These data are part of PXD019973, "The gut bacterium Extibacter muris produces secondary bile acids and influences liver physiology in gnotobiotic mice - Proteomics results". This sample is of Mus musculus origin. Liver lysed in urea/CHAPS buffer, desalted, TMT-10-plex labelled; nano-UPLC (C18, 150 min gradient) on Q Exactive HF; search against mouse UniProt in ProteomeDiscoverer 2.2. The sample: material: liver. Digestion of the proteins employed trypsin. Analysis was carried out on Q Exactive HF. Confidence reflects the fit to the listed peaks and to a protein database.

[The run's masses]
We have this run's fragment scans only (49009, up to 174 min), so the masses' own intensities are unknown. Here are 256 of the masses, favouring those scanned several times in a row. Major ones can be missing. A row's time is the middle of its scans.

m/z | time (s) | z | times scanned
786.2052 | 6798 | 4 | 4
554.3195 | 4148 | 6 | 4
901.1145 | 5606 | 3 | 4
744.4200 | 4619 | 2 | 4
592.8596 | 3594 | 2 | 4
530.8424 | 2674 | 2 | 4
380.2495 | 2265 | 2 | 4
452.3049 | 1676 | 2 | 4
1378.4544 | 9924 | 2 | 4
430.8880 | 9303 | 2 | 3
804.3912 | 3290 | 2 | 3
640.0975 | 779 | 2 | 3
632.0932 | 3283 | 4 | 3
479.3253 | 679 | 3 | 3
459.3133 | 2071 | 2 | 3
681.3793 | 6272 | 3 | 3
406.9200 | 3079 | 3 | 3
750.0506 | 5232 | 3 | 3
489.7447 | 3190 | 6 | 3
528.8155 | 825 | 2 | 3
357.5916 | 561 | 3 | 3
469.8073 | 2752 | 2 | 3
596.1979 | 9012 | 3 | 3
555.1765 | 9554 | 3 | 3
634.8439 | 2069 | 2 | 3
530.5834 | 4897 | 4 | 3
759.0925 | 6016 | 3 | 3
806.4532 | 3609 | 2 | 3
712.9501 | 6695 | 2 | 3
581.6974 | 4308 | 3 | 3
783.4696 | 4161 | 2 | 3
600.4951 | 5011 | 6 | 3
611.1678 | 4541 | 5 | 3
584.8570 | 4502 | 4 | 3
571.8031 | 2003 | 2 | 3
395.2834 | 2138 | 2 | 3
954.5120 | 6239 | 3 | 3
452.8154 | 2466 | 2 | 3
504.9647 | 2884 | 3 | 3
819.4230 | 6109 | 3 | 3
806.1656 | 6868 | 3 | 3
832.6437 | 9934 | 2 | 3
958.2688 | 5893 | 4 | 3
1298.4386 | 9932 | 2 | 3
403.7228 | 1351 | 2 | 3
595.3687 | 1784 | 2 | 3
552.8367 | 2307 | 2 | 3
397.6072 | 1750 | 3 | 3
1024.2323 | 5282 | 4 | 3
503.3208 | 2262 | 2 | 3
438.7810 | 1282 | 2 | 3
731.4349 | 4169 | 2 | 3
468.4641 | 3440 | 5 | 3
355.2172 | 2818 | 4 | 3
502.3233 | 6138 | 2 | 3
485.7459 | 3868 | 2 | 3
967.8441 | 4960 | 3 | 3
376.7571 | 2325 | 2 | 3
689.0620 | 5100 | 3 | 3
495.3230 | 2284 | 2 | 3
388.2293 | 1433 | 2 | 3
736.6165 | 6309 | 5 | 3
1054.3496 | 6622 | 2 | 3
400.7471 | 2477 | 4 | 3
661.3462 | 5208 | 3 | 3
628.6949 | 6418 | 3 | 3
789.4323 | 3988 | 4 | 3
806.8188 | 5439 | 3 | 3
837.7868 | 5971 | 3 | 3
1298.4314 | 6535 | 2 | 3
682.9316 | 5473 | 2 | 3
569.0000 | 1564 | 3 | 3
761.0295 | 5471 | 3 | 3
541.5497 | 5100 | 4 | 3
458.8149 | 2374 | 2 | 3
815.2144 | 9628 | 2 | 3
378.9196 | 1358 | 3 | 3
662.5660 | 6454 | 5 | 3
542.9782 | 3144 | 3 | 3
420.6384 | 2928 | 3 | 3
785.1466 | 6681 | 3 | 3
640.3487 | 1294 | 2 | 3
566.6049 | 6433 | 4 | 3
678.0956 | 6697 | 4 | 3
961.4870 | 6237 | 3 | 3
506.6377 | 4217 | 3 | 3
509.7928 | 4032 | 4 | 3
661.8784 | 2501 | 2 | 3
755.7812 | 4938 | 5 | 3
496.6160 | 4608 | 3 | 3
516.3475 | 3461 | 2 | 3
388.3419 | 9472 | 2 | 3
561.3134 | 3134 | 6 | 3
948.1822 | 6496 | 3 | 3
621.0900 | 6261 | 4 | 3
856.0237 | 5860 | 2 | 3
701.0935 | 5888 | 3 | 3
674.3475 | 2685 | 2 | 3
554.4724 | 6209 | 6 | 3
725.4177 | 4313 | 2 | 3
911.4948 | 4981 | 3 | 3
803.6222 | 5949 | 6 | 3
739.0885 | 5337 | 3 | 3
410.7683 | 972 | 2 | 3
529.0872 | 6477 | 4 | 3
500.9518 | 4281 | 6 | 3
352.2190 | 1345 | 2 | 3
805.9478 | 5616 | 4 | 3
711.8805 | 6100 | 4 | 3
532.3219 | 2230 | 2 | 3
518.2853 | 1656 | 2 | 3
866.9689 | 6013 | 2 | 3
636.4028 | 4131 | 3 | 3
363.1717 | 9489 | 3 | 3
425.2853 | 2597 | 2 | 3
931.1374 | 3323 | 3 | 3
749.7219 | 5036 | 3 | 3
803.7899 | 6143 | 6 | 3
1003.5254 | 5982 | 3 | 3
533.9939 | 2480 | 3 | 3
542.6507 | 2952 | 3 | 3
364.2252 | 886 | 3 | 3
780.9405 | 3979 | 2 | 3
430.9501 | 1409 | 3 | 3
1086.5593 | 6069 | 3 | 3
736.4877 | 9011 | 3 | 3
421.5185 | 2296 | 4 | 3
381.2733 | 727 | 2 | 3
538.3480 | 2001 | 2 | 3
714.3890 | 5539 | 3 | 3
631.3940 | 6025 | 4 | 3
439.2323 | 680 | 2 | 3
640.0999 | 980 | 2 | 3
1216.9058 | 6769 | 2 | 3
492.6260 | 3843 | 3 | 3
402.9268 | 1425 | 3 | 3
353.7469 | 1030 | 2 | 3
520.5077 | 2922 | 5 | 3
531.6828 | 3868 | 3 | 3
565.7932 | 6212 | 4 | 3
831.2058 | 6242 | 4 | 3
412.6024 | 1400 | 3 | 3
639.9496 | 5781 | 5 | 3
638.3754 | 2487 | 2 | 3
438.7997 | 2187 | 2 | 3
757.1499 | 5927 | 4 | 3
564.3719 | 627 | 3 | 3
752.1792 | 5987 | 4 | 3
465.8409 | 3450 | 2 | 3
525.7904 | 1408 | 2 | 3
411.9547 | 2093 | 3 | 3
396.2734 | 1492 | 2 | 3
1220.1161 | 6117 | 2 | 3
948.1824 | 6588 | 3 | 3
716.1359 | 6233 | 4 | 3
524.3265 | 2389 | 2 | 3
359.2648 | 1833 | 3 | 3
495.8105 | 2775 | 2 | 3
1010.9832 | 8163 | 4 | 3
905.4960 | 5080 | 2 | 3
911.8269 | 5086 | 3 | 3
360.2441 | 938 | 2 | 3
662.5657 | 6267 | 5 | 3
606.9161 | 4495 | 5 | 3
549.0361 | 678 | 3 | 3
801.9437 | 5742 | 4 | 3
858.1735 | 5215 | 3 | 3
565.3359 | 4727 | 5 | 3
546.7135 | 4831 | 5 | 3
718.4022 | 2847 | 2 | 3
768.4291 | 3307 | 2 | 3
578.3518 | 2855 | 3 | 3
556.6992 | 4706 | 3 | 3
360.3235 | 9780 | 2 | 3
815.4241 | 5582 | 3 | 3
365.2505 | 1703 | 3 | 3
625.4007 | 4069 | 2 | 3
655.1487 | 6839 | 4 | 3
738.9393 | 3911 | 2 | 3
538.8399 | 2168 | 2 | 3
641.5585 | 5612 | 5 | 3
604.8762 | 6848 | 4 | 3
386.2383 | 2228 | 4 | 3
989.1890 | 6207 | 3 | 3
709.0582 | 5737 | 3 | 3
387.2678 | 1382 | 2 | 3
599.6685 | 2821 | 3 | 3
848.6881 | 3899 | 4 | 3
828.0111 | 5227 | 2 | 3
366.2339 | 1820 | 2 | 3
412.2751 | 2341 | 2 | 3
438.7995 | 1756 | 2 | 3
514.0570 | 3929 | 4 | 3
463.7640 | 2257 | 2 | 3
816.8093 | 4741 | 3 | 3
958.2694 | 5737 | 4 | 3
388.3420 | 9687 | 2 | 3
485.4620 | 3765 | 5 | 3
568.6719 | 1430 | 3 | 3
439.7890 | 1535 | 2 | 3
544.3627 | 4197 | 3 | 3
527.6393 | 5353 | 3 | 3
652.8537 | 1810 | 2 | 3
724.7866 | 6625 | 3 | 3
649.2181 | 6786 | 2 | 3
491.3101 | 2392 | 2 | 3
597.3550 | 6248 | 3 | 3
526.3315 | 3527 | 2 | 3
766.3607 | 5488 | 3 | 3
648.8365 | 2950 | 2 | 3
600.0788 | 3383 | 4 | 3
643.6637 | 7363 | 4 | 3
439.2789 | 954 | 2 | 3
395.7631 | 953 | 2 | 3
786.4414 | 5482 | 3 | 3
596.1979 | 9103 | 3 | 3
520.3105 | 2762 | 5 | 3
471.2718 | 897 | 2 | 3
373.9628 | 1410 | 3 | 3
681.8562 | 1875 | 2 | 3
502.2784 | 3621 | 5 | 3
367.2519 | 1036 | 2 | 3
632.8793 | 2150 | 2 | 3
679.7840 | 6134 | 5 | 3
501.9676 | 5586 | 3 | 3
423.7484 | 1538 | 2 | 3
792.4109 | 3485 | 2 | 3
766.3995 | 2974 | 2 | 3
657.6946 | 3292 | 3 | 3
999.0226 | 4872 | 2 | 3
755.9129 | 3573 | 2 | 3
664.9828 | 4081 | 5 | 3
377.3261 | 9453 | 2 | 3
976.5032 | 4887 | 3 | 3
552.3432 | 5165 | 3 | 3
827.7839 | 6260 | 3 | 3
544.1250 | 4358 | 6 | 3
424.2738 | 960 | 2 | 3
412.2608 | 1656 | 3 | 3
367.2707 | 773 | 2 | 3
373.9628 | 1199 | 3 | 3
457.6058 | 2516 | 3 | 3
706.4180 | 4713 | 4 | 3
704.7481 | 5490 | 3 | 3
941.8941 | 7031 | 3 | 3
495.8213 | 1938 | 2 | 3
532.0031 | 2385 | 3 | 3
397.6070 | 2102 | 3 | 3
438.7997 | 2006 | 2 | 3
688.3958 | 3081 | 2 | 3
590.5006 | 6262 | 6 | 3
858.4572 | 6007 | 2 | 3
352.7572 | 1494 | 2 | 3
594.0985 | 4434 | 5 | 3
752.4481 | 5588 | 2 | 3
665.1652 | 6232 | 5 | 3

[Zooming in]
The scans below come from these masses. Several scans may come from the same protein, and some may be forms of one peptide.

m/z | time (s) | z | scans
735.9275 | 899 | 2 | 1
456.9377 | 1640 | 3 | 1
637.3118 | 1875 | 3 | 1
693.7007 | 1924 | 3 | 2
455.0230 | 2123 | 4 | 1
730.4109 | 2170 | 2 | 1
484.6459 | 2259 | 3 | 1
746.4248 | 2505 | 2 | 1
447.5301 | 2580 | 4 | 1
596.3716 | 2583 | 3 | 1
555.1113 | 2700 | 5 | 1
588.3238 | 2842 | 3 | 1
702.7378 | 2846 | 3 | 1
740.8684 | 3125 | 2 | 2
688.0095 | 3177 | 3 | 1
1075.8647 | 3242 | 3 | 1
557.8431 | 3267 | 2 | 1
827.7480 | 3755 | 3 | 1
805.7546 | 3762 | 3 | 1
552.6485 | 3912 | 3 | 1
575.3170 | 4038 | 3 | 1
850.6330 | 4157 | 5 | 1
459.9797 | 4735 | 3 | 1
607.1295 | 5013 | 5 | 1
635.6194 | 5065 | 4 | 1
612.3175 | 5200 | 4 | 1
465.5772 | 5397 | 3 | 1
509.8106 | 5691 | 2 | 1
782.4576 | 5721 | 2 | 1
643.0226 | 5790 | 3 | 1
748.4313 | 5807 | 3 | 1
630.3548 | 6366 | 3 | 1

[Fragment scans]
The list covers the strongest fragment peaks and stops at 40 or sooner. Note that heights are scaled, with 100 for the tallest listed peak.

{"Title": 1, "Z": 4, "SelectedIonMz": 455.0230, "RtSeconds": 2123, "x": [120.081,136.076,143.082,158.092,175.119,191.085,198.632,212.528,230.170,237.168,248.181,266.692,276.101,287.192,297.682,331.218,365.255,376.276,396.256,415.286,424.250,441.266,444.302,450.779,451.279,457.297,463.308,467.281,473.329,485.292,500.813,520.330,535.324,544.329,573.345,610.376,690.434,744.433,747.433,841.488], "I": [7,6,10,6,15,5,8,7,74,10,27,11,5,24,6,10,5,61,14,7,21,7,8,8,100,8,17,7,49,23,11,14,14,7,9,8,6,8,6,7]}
Peaks accounted for:
m/z 376.276: y1 +K(tmt)
m/z 473.329: y2 +P
m/z 237.168: y2^2+
m/z 365.255: b3^2+ +(tmt)-K(tmt)AA
m/z 451.279: b5^2+ +GD
m/z 500.813: b6^2+ +V
m/z 544.329: b7^2+ +S
m/z 535.324: b7-18^2+
m/z 230.170: cleaved tag
Top candidate: (tmt)-K(tmt)AAGDVSQEPK(tmt) (0.99)
From: High mobility group nucleosome-binding domain-containing protein 5 (Hmgn5, Q9JL35)

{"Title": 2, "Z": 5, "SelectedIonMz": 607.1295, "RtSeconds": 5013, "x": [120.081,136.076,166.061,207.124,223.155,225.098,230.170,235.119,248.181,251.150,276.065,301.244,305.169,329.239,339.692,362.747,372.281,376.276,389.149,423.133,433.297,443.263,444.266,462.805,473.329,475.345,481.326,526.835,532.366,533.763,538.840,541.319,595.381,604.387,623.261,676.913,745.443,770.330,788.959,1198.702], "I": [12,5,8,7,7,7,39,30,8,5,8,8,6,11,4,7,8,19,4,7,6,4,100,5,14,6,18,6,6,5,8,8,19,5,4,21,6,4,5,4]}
Peaks accounted for:
m/z 376.276: y1 +K(tmt)
m/z 475.345: y2 +V
m/z 604.387: y3 +E
m/z 481.326: y4^2+ +K(tmt)
m/z 538.840: y5^2+ +D
m/z 595.381: y6^2+ +L
m/z 676.913: y7^2+ +Y
m/z 745.443: y8^2+ +H
m/z 788.959: y9^2+ +S
m/z 329.239: b1 +(tmt)-V
m/z 444.266: b2 +D
m/z 541.319: b3 +P
m/z 339.692: b4^2+ +H
m/z 533.763: b7^2+ +LC(cam)D
m/z 301.244: a1
m/z 207.124: PH-28 internal
m/z 223.155: HL-28 internal
m/z 225.098: SH internal
m/z 235.119: PH internal
m/z 251.150: HL internal
m/z 276.065: C(cam)D internal
m/z 389.149: LC(cam)D internal
m/z 423.133: C(cam)DF internal
m/z 623.261: PHLC(cam)D internal
m/z 770.330: PHLC(cam)DF internal
m/z 120.081: immonium F
m/z 136.076: immonium Y
m/z 230.170: cleaved tag
Top candidate: (tmt)-VDPHLC(cam)DFLESHYLDK(tmt)EVK(tmt) (0.99)
From: a variant or close relative of Ferritin light chain 1 (Ftl1, P29391)

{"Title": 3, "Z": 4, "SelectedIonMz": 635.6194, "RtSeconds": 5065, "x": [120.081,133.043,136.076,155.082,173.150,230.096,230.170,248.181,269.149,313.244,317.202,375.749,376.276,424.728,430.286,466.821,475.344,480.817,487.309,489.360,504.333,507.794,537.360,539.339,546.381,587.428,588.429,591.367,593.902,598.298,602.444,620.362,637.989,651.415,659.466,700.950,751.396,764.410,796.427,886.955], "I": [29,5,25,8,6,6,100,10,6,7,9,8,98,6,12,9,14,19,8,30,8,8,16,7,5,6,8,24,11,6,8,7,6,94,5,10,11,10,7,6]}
Peaks accounted for:
m/z 376.276: y1 +K(tmt)
m/z 504.333: y2 +Q
m/z 591.367: y3 +S
m/z 751.396: y4 +C(cam)
m/z 424.728: y5^2+ +P
m/z 587.428: b1 +(tmt)-K(tmt)
m/z 375.749: b2^2+ +Y
m/z 480.817: b4^2+ +PL
m/z 537.360: b5^2+ +L
m/z 593.902: b6^2+ +L
m/z 651.415: b7^2+ +D
m/z 700.950: b8^2+ +V
m/z 487.309: y2-17
m/z 155.082: GP internal
m/z 133.043: immonium C(cam)
m/z 136.076: immonium Y
m/z 230.170: cleaved tag
Top candidate: (tmt)-K(tmt)YPLLLDVYAGPC(cam)SQK(tmt) (0.99)
From: Dipeptidyl peptidase 4 (Dpp4, P28843)

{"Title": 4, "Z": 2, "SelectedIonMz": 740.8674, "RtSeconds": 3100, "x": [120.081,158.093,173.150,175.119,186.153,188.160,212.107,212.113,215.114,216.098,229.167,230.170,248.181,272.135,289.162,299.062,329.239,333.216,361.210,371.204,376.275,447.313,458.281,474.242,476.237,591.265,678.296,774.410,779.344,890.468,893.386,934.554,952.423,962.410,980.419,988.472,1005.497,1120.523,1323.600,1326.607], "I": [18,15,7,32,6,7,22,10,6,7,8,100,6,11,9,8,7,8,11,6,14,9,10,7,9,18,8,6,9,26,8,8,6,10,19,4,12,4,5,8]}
Peaks accounted for:
m/z 175.119: y1 +R
m/z 289.162: y3 +GG
m/z 890.468: y9
m/z 1005.497: y10 +D
m/z 1120.523: y11 +D
m/z 361.210: b1 +(tmt)-M
m/z 476.237: b2 +D
m/z 591.265: b3 +D
m/z 678.296: b4 +S
m/z 779.344: b5 +T
m/z 893.386: b6 +N
m/z 980.419: b7 +S
m/z 158.093: y1-17
m/z 215.114: y2-17
m/z 272.135: y3-17
m/z 371.204: y4-17
m/z 988.472: y10-17
m/z 962.410: b7-18
m/z 333.216: a1
m/z 952.423: a7
m/z 216.098: TN internal
m/z 230.170: cleaved tag
Top candidate: (tmt)-MDDSTNSLVGGR (0.99)
From: Starch-binding domain-containing protein 1 (Stbd1, Q8C7E7)

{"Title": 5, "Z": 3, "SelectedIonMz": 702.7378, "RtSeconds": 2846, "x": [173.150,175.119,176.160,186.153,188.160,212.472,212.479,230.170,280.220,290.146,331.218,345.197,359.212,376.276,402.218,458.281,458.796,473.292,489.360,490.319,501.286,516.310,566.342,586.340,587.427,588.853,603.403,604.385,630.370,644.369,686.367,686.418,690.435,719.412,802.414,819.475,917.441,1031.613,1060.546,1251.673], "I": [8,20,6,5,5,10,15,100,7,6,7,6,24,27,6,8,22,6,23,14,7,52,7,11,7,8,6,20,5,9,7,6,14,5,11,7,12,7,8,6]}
Peaks accounted for:
m/z 376.276: y1 +K(tmt)
m/z 490.319: y2 +N
m/z 603.403: y3 +L
m/z 690.435: y4 +S
m/z 819.475: y5 +E
m/z 587.427: b1 +(tmt)-K(tmt)
m/z 458.796: b4^2+ +ITD
m/z 1031.613: b5 +D
m/z 516.310: b5^2+
m/z 644.369: b7^2+ +QQ
m/z 473.292: y2-17
m/z 230.170: cleaved tag
Top candidate: (tmt)-K(tmt)ITDDQQESLNK(tmt) (0.99)
From: Lupus La protein homolog (Ssb, P32067)

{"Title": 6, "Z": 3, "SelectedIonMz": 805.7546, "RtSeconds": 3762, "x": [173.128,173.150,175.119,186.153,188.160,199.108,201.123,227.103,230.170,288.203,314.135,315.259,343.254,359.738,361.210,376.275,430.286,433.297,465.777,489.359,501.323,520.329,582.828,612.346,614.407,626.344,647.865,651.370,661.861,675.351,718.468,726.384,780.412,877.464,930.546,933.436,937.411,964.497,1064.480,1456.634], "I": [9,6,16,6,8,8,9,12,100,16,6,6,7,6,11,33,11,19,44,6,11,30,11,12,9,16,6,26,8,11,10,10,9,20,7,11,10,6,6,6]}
Peaks accounted for:
m/z 376.275: y1 +K(tmt)
m/z 433.297: y2 +G
m/z 520.329: y3 +S
m/z 651.370: y4 +M
m/z 780.412: y5 +E
m/z 877.464: y6 +P
m/z 964.497: y7 +S
m/z 361.210: b1 +(tmt)-M
m/z 718.468: b2 +K(tmt)
m/z 359.738: b2^2+
m/z 930.546: b4 +PD
m/z 465.777: b4^2+
m/z 582.828: b6^2+ +FS
m/z 626.344: b7^2+ +S
m/z 661.861: b8^2+ +A
m/z 726.384: b9^2+ +E
m/z 199.108: PE-28 internal
m/z 227.103: PE internal
m/z 314.135: ESP internal
m/z 230.170: cleaved tag
Top candidate: (tmt)-MK(tmt)PDFSSAESPEMSGK(tmt) (0.99)
From: Dehydrogenase/reductase SDR family member 1 (Dhrs1, Q99L04)
Another precursor seems to contribute: (tmt)-GSVSDEEMMELR (2+, m/z 806.38): y1 175.119, y2 288.203, b5 675.351, b7 933.436, y7 937.411, b8 1064.480

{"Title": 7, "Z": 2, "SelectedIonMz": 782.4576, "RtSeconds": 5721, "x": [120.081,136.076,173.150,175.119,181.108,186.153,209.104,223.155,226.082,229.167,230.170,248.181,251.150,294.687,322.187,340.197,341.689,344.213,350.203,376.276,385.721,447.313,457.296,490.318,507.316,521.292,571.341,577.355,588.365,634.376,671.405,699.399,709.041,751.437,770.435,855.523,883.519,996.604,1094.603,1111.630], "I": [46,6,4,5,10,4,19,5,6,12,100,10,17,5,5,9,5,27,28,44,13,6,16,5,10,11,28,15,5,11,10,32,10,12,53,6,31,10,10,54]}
Peaks accounted for:
m/z 340.197: y3 +HAL
m/z 344.213: b1 +(tmt)-N
m/z 457.296: b2 +L
m/z 571.341: b3 +N
m/z 699.399: b4 +Q
m/z 770.435: b5 +A
m/z 883.519: b6 +L
m/z 996.604: b7 +L
m/z 1111.630: b8 +D
m/z 322.187: y3-18
m/z 1094.603: b8-17
m/z 671.405: a4
m/z 855.523: a6
m/z 230.170: cleaved tag
Top candidate: (tmt)-NLNQALLDLHAL (0.99)
From: Ferritin light chain 1 (Ftl1, P29391)

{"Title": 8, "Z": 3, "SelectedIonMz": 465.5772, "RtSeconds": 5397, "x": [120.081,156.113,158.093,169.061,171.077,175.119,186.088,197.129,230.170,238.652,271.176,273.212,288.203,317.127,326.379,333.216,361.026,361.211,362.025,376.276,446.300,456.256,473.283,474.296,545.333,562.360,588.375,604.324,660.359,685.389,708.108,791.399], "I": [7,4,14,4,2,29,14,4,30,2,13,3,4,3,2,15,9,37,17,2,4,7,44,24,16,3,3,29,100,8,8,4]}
Peaks accounted for:
m/z 175.119: y1 +R
m/z 288.203: y2 +L
m/z 473.283: y4 +GQ
m/z 604.324: y5 +M
m/z 361.211: b1 +(tmt)-M
m/z 474.296: b2 +L
m/z 545.333: b3 +A
m/z 660.359: b4 +D
m/z 791.399: b5 +M
m/z 158.093: y1-17
m/z 271.176: y2-17
m/z 456.256: y4-17
m/z 333.216: a1
m/z 446.300: a2
m/z 186.088: GQ internal
m/z 317.127: MGQ internal
m/z 230.170: cleaved tag
Top candidate: (tmt)-MLADMMGQLR (0.99)
From: Tetratricopeptide repeat protein 36 (Ttc36, Q8VBW8)

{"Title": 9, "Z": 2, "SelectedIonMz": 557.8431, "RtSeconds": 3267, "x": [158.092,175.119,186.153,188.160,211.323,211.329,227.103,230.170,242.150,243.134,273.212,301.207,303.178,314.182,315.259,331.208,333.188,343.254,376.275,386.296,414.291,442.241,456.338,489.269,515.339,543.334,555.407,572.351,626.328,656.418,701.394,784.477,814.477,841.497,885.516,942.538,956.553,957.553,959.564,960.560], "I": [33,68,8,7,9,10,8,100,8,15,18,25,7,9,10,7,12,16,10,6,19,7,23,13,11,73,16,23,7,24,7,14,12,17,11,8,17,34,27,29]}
Peaks accounted for:
m/z 175.119: y1 +R
m/z 331.208: y3 +GV
m/z 572.351: y5 +LQ
m/z 701.394: y6 +E
m/z 814.477: y7 +L
m/z 301.207: b1 +(tmt)-A
m/z 414.291: b2 +L
m/z 543.334: b3 +E
m/z 656.418: b4 +L
m/z 784.477: b5 +Q
m/z 841.497: b6 +G
m/z 158.092: y1-17
m/z 314.182: y3-17
m/z 442.241: y4-17
m/z 273.212: a1
m/z 386.296: a2
m/z 515.339: a3
m/z 242.150: LQ internal
m/z 243.134: LE internal
m/z 230.170: cleaved tag
Top candidate: (tmt)-ALELQGVR (0.99)
From: Tetratricopeptide repeat protein 36 (Ttc36, Q8VBW8)

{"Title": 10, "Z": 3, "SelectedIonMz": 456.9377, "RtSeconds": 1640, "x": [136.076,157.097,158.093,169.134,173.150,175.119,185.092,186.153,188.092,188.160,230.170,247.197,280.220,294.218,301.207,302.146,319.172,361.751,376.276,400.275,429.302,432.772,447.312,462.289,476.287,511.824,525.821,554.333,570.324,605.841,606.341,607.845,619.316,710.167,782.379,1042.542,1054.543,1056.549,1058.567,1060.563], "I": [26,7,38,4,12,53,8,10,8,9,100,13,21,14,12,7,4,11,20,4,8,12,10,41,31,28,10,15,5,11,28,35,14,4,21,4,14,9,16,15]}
Peaks accounted for:
m/z 175.119: y1 +R
m/z 319.172: y3 +GS
m/z 619.316: y7
m/z 782.379: y8 +Y
m/z 294.218: b1^2+ +(tmt)-K(tmt)
m/z 432.772: b4^2+ +YGG
m/z 476.287: b5^2+ +S
m/z 525.821: b6^2+ +V
m/z 554.333: b7^2+ +G
m/z 158.093: y1-17
m/z 302.146: y3-17
m/z 136.076: immonium Y
m/z 230.170: cleaved tag
Top candidate: (tmt)-K(tmt)YGGSVGSR (0.99)
From: UBX domain-containing protein 1 (Ubxn1, Q922Y1)

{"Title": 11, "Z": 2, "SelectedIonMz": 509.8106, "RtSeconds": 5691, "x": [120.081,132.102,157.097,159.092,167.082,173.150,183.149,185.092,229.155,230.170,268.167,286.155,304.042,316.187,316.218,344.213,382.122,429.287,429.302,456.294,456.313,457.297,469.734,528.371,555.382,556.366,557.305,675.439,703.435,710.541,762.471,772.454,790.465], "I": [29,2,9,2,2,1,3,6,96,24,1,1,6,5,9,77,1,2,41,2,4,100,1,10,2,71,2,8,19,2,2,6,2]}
Peaks accounted for: none made
Top candidate: no reliable match

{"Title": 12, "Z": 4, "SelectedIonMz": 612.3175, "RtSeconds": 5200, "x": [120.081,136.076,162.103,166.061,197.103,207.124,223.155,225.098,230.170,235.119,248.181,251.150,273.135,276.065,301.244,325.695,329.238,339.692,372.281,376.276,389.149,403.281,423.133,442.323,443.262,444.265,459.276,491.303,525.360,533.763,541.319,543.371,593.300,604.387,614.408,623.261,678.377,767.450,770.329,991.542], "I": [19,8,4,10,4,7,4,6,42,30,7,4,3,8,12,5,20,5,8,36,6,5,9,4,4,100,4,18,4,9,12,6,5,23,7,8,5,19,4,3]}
Relative to scan 2, this peptide measures about 585.37 Da lighter. Shared peaks include scan 2's b1, b2, b3, b4^2+, b7^2+ and y1.
Peaks accounted for:
m/z 376.276: y1 +K(tmt)
m/z 491.303: y2 +D
m/z 604.387: y3 +L
m/z 767.450: y4 +Y
m/z 991.542: y6 +SH
m/z 329.238: b1 +(tmt)-V
m/z 444.265: b2 +D
m/z 541.319: b3 +P
m/z 678.377: b4 +H
m/z 339.692: b4^2+
m/z 533.763: b7^2+ +LC(cam)D
m/z 301.244: a1
m/z 197.103: SH-28 internal
m/z 207.124: PH-28 internal
m/z 223.155: HL-28 internal
m/z 225.098: SH internal
m/z 235.119: PH internal
m/z 251.150: HL internal
m/z 276.065: C(cam)D internal
m/z 389.149: LC(cam)D internal
m/z 423.133: C(cam)DF internal
m/z 623.261: PHLC(cam)D internal
m/z 770.329: PHLC(cam)DF internal
m/z 120.081: immonium F
m/z 136.076: immonium Y
m/z 230.170: cleaved tag
Top candidate: (tmt)-VDPHLC(cam)DFLESHYLDK(tmt) (0.99)
From: a variant or close relative of Ferritin light chain 1 (Ftl1, P29391)

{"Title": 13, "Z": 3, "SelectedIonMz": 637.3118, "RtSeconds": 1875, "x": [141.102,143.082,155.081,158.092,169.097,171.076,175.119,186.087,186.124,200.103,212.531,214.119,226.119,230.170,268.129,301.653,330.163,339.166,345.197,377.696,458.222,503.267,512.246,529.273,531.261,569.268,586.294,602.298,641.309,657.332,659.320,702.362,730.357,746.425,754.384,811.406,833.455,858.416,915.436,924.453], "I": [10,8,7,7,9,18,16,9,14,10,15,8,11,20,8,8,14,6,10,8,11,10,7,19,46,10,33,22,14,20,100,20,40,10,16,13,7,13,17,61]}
Peaks accounted for:
m/z 175.119: y1 +R
m/z 529.273: y5
m/z 586.294: y6 +G
m/z 657.332: y7 +A
m/z 754.384: y8 +P
m/z 377.696: y8^2+
m/z 811.406: y9 +G
m/z 924.453: y10 +P(ox)
m/z 345.197: b1 +(tmt)-D
m/z 531.261: b3 +GE
m/z 602.298: b4 +A
m/z 659.320: b5 +G
m/z 730.357: b6 +A
m/z 858.416: b7 +Q
m/z 915.436: b8 +G
m/z 158.092: y1-17
m/z 512.246: y5-17
m/z 569.268: y6-17
m/z 641.309: b5-18
m/z 503.267: a3
m/z 702.362: a6
m/z 141.102: PA-28 internal
m/z 143.082: P(ox)G-28 internal
m/z 155.081: GP internal
m/z 169.097: PA internal
m/z 171.076: P(ox)G internal
m/z 186.087: QG internal
m/z 200.103: AQ internal
m/z 226.119: GPA internal
m/z 268.129: P(ox)GP internal
m/z 339.166: AP(ox)GP internal
m/z 230.170: cleaved tag
Top candidate: (tmt)-DGEAGAQGAP(ox)GPAGPAGER (0.90)
From: Collagen alpha-1(I) chain (Col1a1, P11087)

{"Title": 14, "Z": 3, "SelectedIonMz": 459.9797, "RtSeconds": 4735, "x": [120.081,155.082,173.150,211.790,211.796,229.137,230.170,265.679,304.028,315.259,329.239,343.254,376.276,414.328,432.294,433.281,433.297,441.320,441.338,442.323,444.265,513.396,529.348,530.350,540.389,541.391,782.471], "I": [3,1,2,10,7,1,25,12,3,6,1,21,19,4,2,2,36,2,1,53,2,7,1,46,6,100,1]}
Peaks accounted for:
m/z 376.276: y1 +K(tmt)
m/z 433.297: y2 +G
m/z 530.350: y3 +P
m/z 265.679: y3^2+
m/z 343.254: b1 +(tmt)-I
m/z 442.323: b2 +V
m/z 541.391: b3 +V
m/z 315.259: a1
m/z 414.328: a2
m/z 513.396: a3
m/z 155.082: PG internal
m/z 230.170: cleaved tag
Top candidate: (tmt)-IVVPPLPGK(tmt) (0.99)
From: Sorting nexin-12 (Snx12, O70493)

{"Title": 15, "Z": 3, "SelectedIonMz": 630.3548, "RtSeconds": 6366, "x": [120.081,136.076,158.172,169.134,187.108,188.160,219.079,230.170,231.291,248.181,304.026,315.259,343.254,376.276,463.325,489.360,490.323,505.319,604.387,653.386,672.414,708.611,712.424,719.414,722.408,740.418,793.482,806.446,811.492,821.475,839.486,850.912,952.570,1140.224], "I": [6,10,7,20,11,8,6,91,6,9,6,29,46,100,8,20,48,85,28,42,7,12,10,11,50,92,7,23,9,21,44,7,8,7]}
Peaks accounted for:
m/z 376.276: y1 +K(tmt)
m/z 505.319: y2 +E
m/z 604.387: y3 +V
m/z 719.414: y4 +D
m/z 806.446: y5 +S
m/z 343.254: b1 +(tmt)-L
m/z 490.323: b2 +F
m/z 653.386: b3 +Y
m/z 740.418: b4 +S
m/z 839.486: b5 +V
m/z 952.570: b6 +L
m/z 722.408: b4-18
m/z 821.475: b5-18
m/z 315.259: a1
m/z 712.424: a4
m/z 811.492: a5
m/z 187.108: SV internal
m/z 219.079: MS internal
m/z 120.081: immonium F
m/z 136.076: immonium Y
m/z 230.170: cleaved tag
Top candidate: (tmt)-LFYSVLMSDVEK(tmt) (0.99)
From: NADP-dependent malic enzyme (Me1, P06801)

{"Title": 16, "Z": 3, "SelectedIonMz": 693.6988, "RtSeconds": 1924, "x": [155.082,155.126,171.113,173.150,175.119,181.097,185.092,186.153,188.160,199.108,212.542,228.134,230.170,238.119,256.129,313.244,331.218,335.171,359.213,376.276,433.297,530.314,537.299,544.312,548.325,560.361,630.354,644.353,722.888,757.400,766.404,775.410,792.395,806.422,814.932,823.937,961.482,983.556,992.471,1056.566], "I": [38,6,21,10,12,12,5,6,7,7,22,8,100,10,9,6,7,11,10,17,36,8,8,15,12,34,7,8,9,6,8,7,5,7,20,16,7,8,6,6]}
Peaks accounted for:
m/z 376.276: y1 +K(tmt)
m/z 433.297: y2 +G
m/z 548.325: y3 +D
m/z 792.395: y5 +ED
m/z 992.471: y7 +AE
m/z 359.213: b1 +(tmt)-E
m/z 544.312: b5^2+
m/z 644.353: b7^2+ +AE
m/z 530.314: y3-18
m/z 331.218: a1
m/z 230.170: cleaved tag
Top candidate: (tmt)-EQNK(tmt)EAEEDDGK(tmt) (0.99)
From: High mobility group nucleosome-binding domain-containing protein 5 (Hmgn5, Q9JL35)

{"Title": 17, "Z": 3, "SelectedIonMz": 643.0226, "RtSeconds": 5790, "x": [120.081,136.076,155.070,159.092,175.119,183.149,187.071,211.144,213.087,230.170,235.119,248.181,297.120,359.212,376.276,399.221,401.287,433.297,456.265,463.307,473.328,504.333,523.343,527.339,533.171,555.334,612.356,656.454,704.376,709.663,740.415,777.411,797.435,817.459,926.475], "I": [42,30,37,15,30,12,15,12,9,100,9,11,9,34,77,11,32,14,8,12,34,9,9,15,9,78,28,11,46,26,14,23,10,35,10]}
Peaks accounted for:
m/z 175.119: y1 +R
m/z 401.287: y3 +LL
m/z 704.376: y6 +GMD
m/z 817.459: y7 +L
m/z 359.212: b1 +(tmt)-E
m/z 456.265: b2 +P
m/z 555.334: b3 +V
m/z 612.356: b4 +G
m/z 740.415: b5 +Q
m/z 797.435: b6 +G
m/z 926.475: b7 +E
m/z 527.339: a3
m/z 230.170: cleaved tag
Top candidate: (tmt)-EPVGQGEALLGMDLLR (0.99)
From: Secernin-2 (Scrn2, Q8VCA8)

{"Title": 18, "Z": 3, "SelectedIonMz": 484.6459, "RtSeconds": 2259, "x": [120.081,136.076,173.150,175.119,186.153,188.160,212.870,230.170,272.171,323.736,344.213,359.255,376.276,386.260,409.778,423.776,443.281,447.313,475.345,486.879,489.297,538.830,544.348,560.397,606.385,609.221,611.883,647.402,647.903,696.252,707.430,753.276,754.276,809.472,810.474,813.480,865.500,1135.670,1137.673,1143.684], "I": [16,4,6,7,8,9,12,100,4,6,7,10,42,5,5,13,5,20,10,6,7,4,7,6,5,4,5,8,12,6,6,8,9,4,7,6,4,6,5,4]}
Peaks accounted for:
m/z 376.276: y1 +K(tmt)
m/z 475.345: y2 +V
m/z 606.385: y3 +M
m/z 707.430: y4 +T
m/z 865.500: y6 +SA
m/z 423.776: b4^2+
m/z 489.297: b5^2+ +M
m/z 538.830: b6^2+ +V
m/z 230.170: cleaved tag
Top candidate: (tmt)-K(tmt)SATMVK(tmt) (0.99)
From: Peroxisomal acyl-coenzyme A oxidase 1 (Acox1, Q9R0H0)

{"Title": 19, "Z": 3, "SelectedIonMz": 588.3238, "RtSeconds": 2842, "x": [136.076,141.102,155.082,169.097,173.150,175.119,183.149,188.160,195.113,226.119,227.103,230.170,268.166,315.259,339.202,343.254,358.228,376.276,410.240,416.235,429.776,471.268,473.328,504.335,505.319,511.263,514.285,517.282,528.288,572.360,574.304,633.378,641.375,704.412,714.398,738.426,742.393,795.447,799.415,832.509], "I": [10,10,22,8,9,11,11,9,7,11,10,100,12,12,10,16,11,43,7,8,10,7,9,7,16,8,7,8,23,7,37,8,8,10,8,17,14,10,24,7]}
Peaks accounted for:
m/z 376.276: y1 +K(tmt)
m/z 505.319: y2 +E
m/z 633.378: y3 +Q
m/z 704.412: y4 +A
m/z 514.285: y7^2+ +PPE
m/z 155.082: b2 +PG
m/z 268.166: b3 +L
m/z 339.202: b4 +A
m/z 410.240: b5 +A
m/z 230.170: cleaved tag
Top candidate: PGLAAASPAPPEAQEK(tmt) (0.99)
From: Cytochrome c oxidase copper chaperone (Cox17, P56394)
Another precursor seems to contribute: (tmt)-GETGPAGPAGPIGPAGAR (3+, m/z 587.99): y1 175.119, b2 416.235, y5 471.268, b3 517.282, y6 528.288, b4 574.304, y7 641.375, y8 738.426, b6 742.393, y9 795.447, b7 799.415

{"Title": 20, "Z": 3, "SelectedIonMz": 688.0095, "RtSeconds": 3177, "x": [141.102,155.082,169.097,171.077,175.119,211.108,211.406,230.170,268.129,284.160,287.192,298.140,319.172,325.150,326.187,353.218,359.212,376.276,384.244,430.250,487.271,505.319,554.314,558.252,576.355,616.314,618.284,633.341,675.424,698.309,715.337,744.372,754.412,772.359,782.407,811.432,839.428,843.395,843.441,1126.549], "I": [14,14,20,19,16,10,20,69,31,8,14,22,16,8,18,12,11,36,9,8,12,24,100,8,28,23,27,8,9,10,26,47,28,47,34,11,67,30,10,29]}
Peaks accounted for:
m/z 175.119: y1 +R
m/z 319.172: y3 +SG
m/z 618.284: y6 +P(ox)GE
m/z 715.337: y7 +P
m/z 772.359: y8 +G
m/z 843.395: y9 +A
m/z 1126.549: y12 +P(ox)GL
m/z 287.192: b1 +(tmt)-G
m/z 384.244: b2 +P
m/z 554.314: b4 +P(ox)G
m/z 782.407: b6 +PM
m/z 839.428: b7 +G
m/z 698.309: y7-17
m/z 754.412: a6
m/z 811.432: a7
m/z 155.082: GP internal
m/z 171.077: P(ox)G internal
m/z 211.108: PP(ox) internal
m/z 268.129: PP(ox)G internal
m/z 284.160: P(ox)GL internal
m/z 325.150: GPP(ox)G internal
m/z 230.170: cleaved tag
Top candidate: (tmt)-GPP(ox)GPMGPP(ox)GLAGPP(ox)GESGR (0.70); else another sequence or form (0.30)
From: Collagen alpha-1(I) chain (Col1a1, P11087), if the peptide is right

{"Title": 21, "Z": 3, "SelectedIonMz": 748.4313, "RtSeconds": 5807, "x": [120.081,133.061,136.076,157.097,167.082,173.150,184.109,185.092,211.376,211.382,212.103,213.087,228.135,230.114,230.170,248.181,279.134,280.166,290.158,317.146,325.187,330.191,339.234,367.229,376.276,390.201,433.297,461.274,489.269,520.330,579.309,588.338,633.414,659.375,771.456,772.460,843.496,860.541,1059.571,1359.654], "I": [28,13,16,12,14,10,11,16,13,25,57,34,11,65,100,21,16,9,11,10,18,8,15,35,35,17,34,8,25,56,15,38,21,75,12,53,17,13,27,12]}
Peaks accounted for:
m/z 376.276: y1 +K(tmt)
m/z 433.297: y2 +G
m/z 520.330: y3 +S
m/z 633.414: y4 +L
m/z 860.541: y6 +LN
m/z 390.201: b1 +(tmt)-C(cam)
m/z 489.269: b2 +V
m/z 588.338: b3 +V
m/z 659.375: b4 +A
m/z 772.460: b5 +L
m/z 843.496: b6 +A
m/z 1059.571: b8 +TD
m/z 461.274: a2
m/z 184.109: PN-28 internal
m/z 185.092: DP-28 internal
m/z 212.103: PN internal
m/z 213.087: DP internal
m/z 228.135: NI internal
m/z 325.187: PNI internal
m/z 230.170: cleaved tag
Top candidate: (tmt)-C(cam)VVALATDPNILNLSGK(tmt) (0.99)
From: Dehydrogenase/reductase SDR family member 1 (Dhrs1, Q99L04)

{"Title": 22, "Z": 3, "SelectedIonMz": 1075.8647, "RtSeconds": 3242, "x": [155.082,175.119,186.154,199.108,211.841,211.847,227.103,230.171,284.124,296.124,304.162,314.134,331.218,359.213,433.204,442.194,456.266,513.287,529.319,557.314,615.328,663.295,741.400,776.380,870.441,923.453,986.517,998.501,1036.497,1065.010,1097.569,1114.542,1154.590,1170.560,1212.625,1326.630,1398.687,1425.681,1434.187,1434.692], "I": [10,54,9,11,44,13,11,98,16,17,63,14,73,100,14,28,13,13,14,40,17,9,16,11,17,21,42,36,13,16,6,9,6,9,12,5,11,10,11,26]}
Peaks accounted for:
m/z 175.119: y1 +R
m/z 304.162: y2 +E
m/z 433.204: y3 +E
m/z 663.295: y5 +TE
m/z 776.380: y6 +L
m/z 986.517: y8 +PI
m/z 615.328: y10^2+ +SR
m/z 923.453: y18^2+
m/z 1036.497: y20^2+ +PE
m/z 1065.010: y21^2+ +G
m/z 1114.542: y22^2+ +V
m/z 1434.187: y28^2+
m/z 359.213: b1 +(tmt)-E
m/z 456.266: b2 +P
m/z 557.314: b3 +T
m/z 741.400: b5 +PS
m/z 870.441: b6 +E
m/z 998.501: b7 +Q
m/z 1097.569: b8 +V
m/z 1154.590: b9 +G
m/z 1212.625: y10-17
m/z 1398.687: y12-17
m/z 1326.630: y26-17^2+
m/z 1425.681: y28-17^2+
m/z 331.218: a1
m/z 529.319: a3
m/z 155.082: GP internal
m/z 199.108: PT internal
m/z 227.103: PE internal
m/z 284.124: GPE internal
m/z 296.124: PSE-18 internal
m/z 314.134: PSE internal
m/z 442.194: PSEQ internal
m/z 230.171: cleaved tag
m/z 1434.692: y28^2+ M+1
Top candidate: (tmt)-EPTPSEQVGPEGSGSAAGESRPILTEEER (0.99)
From: UBX domain-containing protein 1 (Ubxn1, Q922Y1)

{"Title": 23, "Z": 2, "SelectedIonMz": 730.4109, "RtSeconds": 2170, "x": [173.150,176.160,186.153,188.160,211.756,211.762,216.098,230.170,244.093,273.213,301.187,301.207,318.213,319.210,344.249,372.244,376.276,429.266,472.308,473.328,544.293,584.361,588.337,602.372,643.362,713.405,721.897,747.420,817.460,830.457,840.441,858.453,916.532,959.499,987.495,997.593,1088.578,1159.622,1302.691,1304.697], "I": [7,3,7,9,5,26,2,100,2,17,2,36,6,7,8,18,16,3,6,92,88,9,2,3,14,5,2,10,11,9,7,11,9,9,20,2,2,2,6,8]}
Peaks accounted for:
m/z 376.276: y1 +K(tmt)
m/z 473.328: y2 +P
m/z 602.372: y3 +E
m/z 817.460: y5 +SQ
m/z 916.532: y6 +V
m/z 1088.578: y8 +GD
m/z 1159.622: y9 +A
m/z 301.207: b1 +(tmt)-A
m/z 372.244: b2 +A
m/z 429.266: b3 +G
m/z 544.293: b4 +D
m/z 643.362: b5 +V
m/z 858.453: b7 +SQ
m/z 987.495: b8 +E
m/z 584.361: y3-18
m/z 713.405: y4-17
m/z 840.441: b7-18
m/z 273.213: a1
m/z 344.249: a2
m/z 830.457: a7
m/z 959.499: a8
m/z 721.897: prec-17^2+
m/z 216.098: SQ internal
m/z 244.093: AGD internal
m/z 230.170: cleaved tag
Top candidate: (tmt)-AAGDVSQEPK(tmt) (0.99)
From: High mobility group nucleosome-binding domain-containing protein 5 (Hmgn5, Q9JL35)

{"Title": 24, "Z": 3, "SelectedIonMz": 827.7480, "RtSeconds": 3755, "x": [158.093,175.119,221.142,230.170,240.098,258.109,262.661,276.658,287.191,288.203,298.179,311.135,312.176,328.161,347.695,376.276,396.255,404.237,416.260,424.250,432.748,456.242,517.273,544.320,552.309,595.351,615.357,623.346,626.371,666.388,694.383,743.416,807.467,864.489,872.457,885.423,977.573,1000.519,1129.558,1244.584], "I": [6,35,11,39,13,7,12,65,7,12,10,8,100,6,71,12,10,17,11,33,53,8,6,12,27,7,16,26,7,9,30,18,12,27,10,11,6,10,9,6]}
Peaks accounted for:
m/z 175.119: y1 +R
m/z 288.203: y2 +L
m/z 416.260: y3 +Q
m/z 544.320: y4 +Q
m/z 615.357: y5 +A
m/z 743.416: y6 +Q
m/z 872.457: y7 +E
m/z 1000.519: y8 +Q
m/z 1129.558: y9 +E
m/z 1244.584: y10 +D
m/z 287.191: b1 +(tmt)-G
m/z 424.250: b2 +H
m/z 552.309: b3 +Q
m/z 276.658: b3^2+
m/z 623.346: b4 +A
m/z 312.176: b4^2+
m/z 694.383: b5 +A
m/z 347.695: b5^2+
m/z 807.467: b6 +L
m/z 404.237: b6^2+
m/z 864.489: b7 +G
m/z 432.748: b7^2+
m/z 977.573: b8 +L
m/z 158.093: y1-17
m/z 885.423: y15-18^2+
m/z 396.255: a2
m/z 595.351: a4
m/z 666.388: a5
m/z 240.098: EQ-18 internal
m/z 258.109: EQ internal
m/z 328.161: QAQ internal
m/z 230.170: cleaved tag
Top candidate: (tmt)-GHQAALGLMEDEQEQAQQLR (0.99)
From: Secernin-2 (Scrn2, Q8VCA8)

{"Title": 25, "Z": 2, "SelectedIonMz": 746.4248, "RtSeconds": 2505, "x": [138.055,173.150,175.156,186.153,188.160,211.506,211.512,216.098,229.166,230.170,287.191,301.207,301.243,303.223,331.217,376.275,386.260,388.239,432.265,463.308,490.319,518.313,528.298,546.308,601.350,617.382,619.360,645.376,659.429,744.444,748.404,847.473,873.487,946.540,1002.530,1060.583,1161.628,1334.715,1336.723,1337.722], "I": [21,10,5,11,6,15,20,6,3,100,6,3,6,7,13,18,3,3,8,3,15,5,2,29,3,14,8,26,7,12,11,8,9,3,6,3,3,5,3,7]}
Peaks accounted for:
m/z 376.275: y1 +K(tmt)
m/z 490.319: y2 +N
m/z 619.360: y3 +E
m/z 748.404: y4 +E
m/z 847.473: y5 +V
m/z 946.540: y6 +V
m/z 1060.583: y7 +N
m/z 1161.628: y8 +T
m/z 331.217: b1 +(tmt)-T
m/z 432.265: b2 +T
m/z 546.308: b3 +N
m/z 645.376: b4 +V
m/z 744.444: b5 +V
m/z 873.487: b6 +E
m/z 1002.530: b7 +E
m/z 601.350: y3-18
m/z 528.298: b3-18
m/z 303.223: a1
m/z 518.313: a3
m/z 617.382: a4
m/z 216.098: TN internal
m/z 230.170: cleaved tag
Top candidate: (tmt)-TTNVVEENK(tmt) (0.99)
From: High mobility group nucleosome-binding domain-containing protein 5 (Hmgn5, Q9JL35)

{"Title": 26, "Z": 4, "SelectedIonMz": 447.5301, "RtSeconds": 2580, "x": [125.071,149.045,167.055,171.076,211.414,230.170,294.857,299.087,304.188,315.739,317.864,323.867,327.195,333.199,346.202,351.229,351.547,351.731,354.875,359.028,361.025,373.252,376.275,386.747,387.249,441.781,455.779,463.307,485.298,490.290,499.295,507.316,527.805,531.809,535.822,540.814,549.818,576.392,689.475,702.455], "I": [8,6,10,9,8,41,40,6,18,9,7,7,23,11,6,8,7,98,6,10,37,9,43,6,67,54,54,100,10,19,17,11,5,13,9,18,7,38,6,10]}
Peaks accounted for:
m/z 376.275: y1 +K(tmt)
m/z 463.307: y2 +S
m/z 576.392: y3 +L
m/z 689.475: y4 +L
m/z 702.455: b2 +(tmt)-K(tmt)D
m/z 351.731: b2^2+
m/z 387.249: b3^2+ +A
m/z 455.779: b4^2+ +H
m/z 304.188: b4^3+
m/z 499.295: b5^2+ +S
m/z 333.199: b5^3+
m/z 549.818: b6^2+ +T
m/z 490.290: b5-18^2+
m/z 540.814: b6-18^2+
m/z 230.170: cleaved tag
Top candidate: (tmt)-K(tmt)DAHSTLLSK(tmt) (0.99)
From: Protein NipSnap homolog 1 (Nipsnap1, O55125)

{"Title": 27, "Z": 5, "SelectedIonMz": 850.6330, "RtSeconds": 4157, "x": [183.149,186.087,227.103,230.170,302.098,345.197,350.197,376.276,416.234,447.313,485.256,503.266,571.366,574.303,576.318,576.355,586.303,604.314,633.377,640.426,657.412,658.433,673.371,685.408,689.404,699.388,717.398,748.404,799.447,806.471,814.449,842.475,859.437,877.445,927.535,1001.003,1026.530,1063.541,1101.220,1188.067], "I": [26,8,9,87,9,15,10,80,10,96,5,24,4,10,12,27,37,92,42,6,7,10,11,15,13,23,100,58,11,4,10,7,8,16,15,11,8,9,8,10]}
Peaks accounted for:
m/z 376.276: y1 +K(tmt)
m/z 447.313: y2 +A
m/z 576.355: y3 +E
m/z 633.377: y4 +G
m/z 748.404: y5 +N(deam)
m/z 877.445: y6 +E
m/z 345.197: b1 +(tmt)-D
m/z 416.234: b2 +A
m/z 503.266: b3 +S
m/z 604.314: b4 +T
m/z 717.398: b5 +I
m/z 814.449: b6 +P
m/z 927.535: b7 +I
m/z 806.471: b11^2+
m/z 1101.220: b23^3+
m/z 859.437: y6-18
m/z 485.256: b3-18
m/z 586.303: b4-18
m/z 699.388: b5-18
m/z 576.318: a4
m/z 689.404: a5
m/z 186.087: NA internal
m/z 227.103: PE internal
m/z 302.098: EN(deam)G internal
m/z 685.408: PETK(tmt) internal
m/z 230.170: cleaved tag
Top candidate: (tmt)-DASTIPIPETK(tmt)PEDVK(tmt)DEC(cam)NMENAEN(deam)GEAK(tmt) (0.90)
From: High mobility group nucleosome-binding domain-containing protein 5 (Hmgn5, Q9JL35)

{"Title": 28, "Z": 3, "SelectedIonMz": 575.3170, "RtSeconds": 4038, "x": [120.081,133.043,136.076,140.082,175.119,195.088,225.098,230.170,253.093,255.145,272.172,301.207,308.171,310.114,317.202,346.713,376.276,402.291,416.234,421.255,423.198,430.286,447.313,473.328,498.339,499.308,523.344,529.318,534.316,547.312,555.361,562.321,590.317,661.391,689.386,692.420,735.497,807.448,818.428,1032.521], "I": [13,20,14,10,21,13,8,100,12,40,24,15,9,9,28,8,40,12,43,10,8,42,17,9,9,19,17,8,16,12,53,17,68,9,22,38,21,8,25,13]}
Peaks accounted for:
m/z 175.119: y1 +R
m/z 272.172: y2 +P
m/z 498.339: y4 +LL
m/z 555.361: y5 +G
m/z 692.420: y6 +H
m/z 346.713: y6^2+
m/z 807.448: y7 +D
m/z 317.202: b1 +(tmt)-S
m/z 430.286: b2 +I
m/z 590.317: b3 +C(cam)
m/z 689.386: b4 +V
m/z 818.428: b5 +E
m/z 1032.521: b7 +VD
m/z 255.145: y2-17
m/z 402.291: a2
m/z 562.321: a3
m/z 661.391: a4
m/z 195.088: HG internal
m/z 225.098: DH-28 internal
m/z 253.093: DH internal
m/z 308.171: HGL internal
m/z 310.114: DHG internal
m/z 421.255: HGLL internal
m/z 423.198: DHGL internal
m/z 133.043: immonium C(cam)
m/z 230.170: cleaved tag
Top candidate: (tmt)-SIC(cam)VEVDHGLLPR (0.99)
From: Thyroid hormone-inducible hepatic protein (Thrsp, Q62264)

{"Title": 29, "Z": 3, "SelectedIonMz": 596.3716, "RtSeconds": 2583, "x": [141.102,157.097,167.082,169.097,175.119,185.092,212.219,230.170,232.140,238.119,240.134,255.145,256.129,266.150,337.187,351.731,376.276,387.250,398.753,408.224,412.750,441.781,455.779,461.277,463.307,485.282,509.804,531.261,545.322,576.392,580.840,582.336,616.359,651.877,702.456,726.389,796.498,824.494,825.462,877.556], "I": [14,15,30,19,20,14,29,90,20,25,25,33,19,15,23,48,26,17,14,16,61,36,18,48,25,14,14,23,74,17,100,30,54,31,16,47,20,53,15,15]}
The same neutral mass as scan 26, in a different charge state and at about the same time. The peaks in common include scan 26's b2, b2^2+, b3^2+, b4^2+, y1, y2 and y3.
Peaks accounted for:
m/z 376.276: y1 +K(tmt)
m/z 463.307: y2 +S
m/z 576.392: y3 +L
m/z 877.556: y6 +STL
m/z 702.456: b2 +(tmt)-K(tmt)D
m/z 351.731: b2^2+
m/z 387.250: b3^2+ +A
m/z 455.779: b4^2+ +H
m/z 230.170: cleaved tag
Top candidate: (tmt)-K(tmt)DAHSTLLSK(tmt) (0.90)
From: Protein NipSnap homolog 1 (Nipsnap1, O55125)
Another precursor seems to contribute: (tmt)-RAPAAQPPAAAAPSAVGSPAAAPR (4+, m/z 596.34): y1 175.119, y5 485.282, y6 582.336, y8 726.389, b6 824.494, y9 825.462

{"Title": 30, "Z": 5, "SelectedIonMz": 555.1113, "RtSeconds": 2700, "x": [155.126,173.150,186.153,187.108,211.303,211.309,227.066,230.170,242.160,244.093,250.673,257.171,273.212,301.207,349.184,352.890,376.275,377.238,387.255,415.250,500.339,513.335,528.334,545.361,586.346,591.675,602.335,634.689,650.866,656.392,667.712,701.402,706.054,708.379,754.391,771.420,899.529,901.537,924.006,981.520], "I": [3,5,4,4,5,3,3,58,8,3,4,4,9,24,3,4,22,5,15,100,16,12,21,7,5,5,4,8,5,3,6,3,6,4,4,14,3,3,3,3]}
Peaks accounted for:
m/z 376.275: y1 +K(tmt)
m/z 513.335: y2 +H
m/z 257.171: y2^2+
m/z 352.890: y5^3+ +GK(tmt)E
m/z 586.346: y6^2+ +D
m/z 650.866: y7^2+ +E
m/z 708.379: y8^2+ +D
m/z 591.675: y9^3+ +K(tmt)
m/z 634.689: y10^3+ +E
m/z 667.712: y11^3+ +V
m/z 706.054: y12^3+ +D
m/z 301.207: b1 +(tmt)-A
m/z 415.250: b2 +N
m/z 528.334: b3 +I
m/z 656.392: b4 +Q
m/z 771.420: b5 +D
m/z 754.391: b5-17
m/z 981.520: b7-18
m/z 273.212: a1
m/z 387.255: a2
m/z 500.339: a3
m/z 244.093: QD internal
m/z 602.335: EK(tmt)D internal
m/z 701.402: DVEK(tmt) internal
m/z 230.170: cleaved tag
Top candidate: (tmt)-ANIQDVEK(tmt)DEDGK(tmt)EHK(tmt) (0.99)
From: High mobility group nucleosome-binding domain-containing protein 5 (Hmgn5, Q9JL35)

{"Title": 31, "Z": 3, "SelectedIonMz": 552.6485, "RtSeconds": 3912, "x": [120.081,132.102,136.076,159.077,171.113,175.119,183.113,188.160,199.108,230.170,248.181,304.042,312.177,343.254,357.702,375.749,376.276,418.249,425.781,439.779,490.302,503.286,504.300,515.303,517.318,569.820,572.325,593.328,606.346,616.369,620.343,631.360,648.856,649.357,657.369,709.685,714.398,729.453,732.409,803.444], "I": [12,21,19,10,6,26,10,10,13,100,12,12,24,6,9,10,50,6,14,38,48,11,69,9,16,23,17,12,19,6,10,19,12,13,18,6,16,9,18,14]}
Peaks accounted for:
m/z 132.102: y1 +L
m/z 375.749: b2^2+ +(tmt)-K(tmt)Y
m/z 439.779: b3^2+ +Q
m/z 504.300: b4^2+ +E
m/z 569.820: b5^2+ +M
m/z 620.343: b6^2+ +T
m/z 648.856: b7^2+ +G
m/z 136.076: immonium Y
m/z 230.170: cleaved tag
m/z 649.357: b7^2+ M+1
Top candidate: (tmt)-K(tmt)YQEMTGQVL picked at isotope +1 (0.99)
From: Thyroid hormone-inducible hepatic protein (Thrsp, Q62264)

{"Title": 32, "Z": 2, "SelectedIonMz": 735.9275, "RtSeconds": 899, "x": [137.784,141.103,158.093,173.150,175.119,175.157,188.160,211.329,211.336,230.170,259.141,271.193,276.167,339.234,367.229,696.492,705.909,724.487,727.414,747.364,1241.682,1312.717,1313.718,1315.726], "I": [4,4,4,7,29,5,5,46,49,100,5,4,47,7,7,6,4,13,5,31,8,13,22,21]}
Peaks accounted for:
m/z 175.119: y1 +R
m/z 276.167: y2 +T
m/z 747.364: y7
m/z 367.229: b1 +(tmt)-H
m/z 724.487: b2 +K(tmt)
m/z 158.093: y1-17
m/z 259.141: y2-17
m/z 339.234: a1
m/z 696.492: a2
m/z 727.414: prec-17^2+
m/z 230.170: cleaved tag
Top candidate: (tmt)-HK(tmt)PGSTETR (0.98)
From: Lupus La protein homolog (Ssb, P32067)

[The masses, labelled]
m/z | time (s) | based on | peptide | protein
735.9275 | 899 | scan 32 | (tmt)-HK(tmt)PGSTETR | Ssb
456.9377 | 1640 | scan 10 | (tmt)-K(tmt)YGGSVGSR | Ubxn1
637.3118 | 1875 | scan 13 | (tmt)-DGEAGAQGAP(ox)GPAGPAGER | Col1a1
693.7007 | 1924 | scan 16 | (tmt)-EQNK(tmt)EAEEDDGK(tmt) | Hmgn5
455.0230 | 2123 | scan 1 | (tmt)-K(tmt)AAGDVSQEPK(tmt) | Hmgn5
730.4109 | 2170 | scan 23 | (tmt)-AAGDVSQEPK(tmt) | Hmgn5
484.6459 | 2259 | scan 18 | (tmt)-K(tmt)SATMVK(tmt) | Acox1
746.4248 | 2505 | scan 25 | (tmt)-TTNVVEENK(tmt) | Hmgn5
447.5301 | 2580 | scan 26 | (tmt)-K(tmt)DAHSTLLSK(tmt) | Nipsnap1
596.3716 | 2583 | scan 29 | (tmt)-K(tmt)DAHSTLLSK(tmt) | Nipsnap1
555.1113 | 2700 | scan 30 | (tmt)-ANIQDVEK(tmt)DEDGK(tmt)EHK(tmt) | Hmgn5
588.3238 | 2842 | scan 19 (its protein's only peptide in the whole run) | PGLAAASPAPPEAQEK(tmt) | Cox17 (rests on one peptide)
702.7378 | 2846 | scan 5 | (tmt)-K(tmt)ITDDQQESLNK(tmt) | Ssb
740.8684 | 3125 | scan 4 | (tmt)-MDDSTNSLVGGR | Stbd1
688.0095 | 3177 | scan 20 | (tmt)-GPP(ox)GPMGPP(ox)GLAGPP(ox)GESGR (uncertain) | Col1a1, if the peptide is right
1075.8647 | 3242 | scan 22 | (tmt)-EPTPSEQVGPEGSGSAAGESRPILTEEER | Ubxn1
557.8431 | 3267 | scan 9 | (tmt)-ALELQGVR | Ttc36
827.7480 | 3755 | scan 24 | (tmt)-GHQAALGLMEDEQEQAQQLR | Scrn2
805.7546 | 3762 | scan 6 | (tmt)-MK(tmt)PDFSSAESPEMSGK(tmt) | Dhrs1
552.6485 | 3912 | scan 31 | (tmt)-K(tmt)YQEMTGQVL picked at isotope +1 | Thrsp
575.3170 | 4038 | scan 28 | (tmt)-SIC(cam)VEVDHGLLPR | Thrsp
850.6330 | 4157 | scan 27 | (tmt)-DASTIPIPETK(tmt)PEDVK(tmt)DEC(cam)NMENAEN(deam)GEAK(tmt) | Hmgn5
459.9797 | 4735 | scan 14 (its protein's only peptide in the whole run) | (tmt)-IVVPPLPGK(tmt) | Snx12 (rests on one peptide)
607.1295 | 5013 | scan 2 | (tmt)-VDPHLC(cam)DFLESHYLDK(tmt)EVK(tmt) | a variant or close relative of Ftl1
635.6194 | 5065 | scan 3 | (tmt)-K(tmt)YPLLLDVYAGPC(cam)SQK(tmt) | Dpp4
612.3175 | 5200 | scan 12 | (tmt)-VDPHLC(cam)DFLESHYLDK(tmt) | a variant or close relative of Ftl1
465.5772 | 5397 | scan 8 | (tmt)-MLADMMGQLR | Ttc36
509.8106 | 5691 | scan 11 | unassigned | -
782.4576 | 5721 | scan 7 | (tmt)-NLNQALLDLHAL | Ftl1
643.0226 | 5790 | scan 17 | (tmt)-EPVGQGEALLGMDLLR | Scrn2
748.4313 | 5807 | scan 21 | (tmt)-C(cam)VVALATDPNILNLSGK(tmt) | Dhrs1
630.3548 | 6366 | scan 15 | (tmt)-LFYSVLMSDVEK(tmt) | Me1

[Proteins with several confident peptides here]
- Scans 1, 16, 23, 25, 27 and 30: 6 peptides of High mobility group nucleosome-binding domain-containing protein 5 (Hmgn5, Q9JL35). These scans cover residues 5-15, 45-83, 127-142 and 214-225 of its 406 residues.
- Scans 2, 7 and 12: 3 peptides of Ferritin light chain 1 (Ftl1, P29391) or of its close relatives.
- Scans 5 and 32: 2 peptides of Lupus La protein homolog (Ssb, P32067). These scans cover residues 215-223 and 316-327 of its 415 residues.
- Scans 6 and 21: 2 peptides of Dehydrogenase/reductase SDR family member 1 (Dhrs1, Q99L04). These scans cover residues 219-251 of its 313 residues.
- Scans 8 and 9: 2 peptides of Tetratricopeptide repeat protein 36 (Ttc36, Q8VBW8). These scans cover residues 50-57 and 171-180 of its 186 residues.
- Scans 10 and 22: 2 peptides of UBX domain-containing protein 1 (Ubxn1, Q922Y1). These scans cover residues 63-91 and 178-186 of its 297 residues.
- Scans 17 and 24: 2 peptides of Secernin-2 (Scrn2, Q8VCA8). These scans cover residues 104-119 and 361-380 of its 425 residues.
- Scans 28 and 31: 2 peptides of Thyroid hormone-inducible hepatic protein (Thrsp, Q62264). These scans cover residues 65-77 and 141-150 of its 150 residues.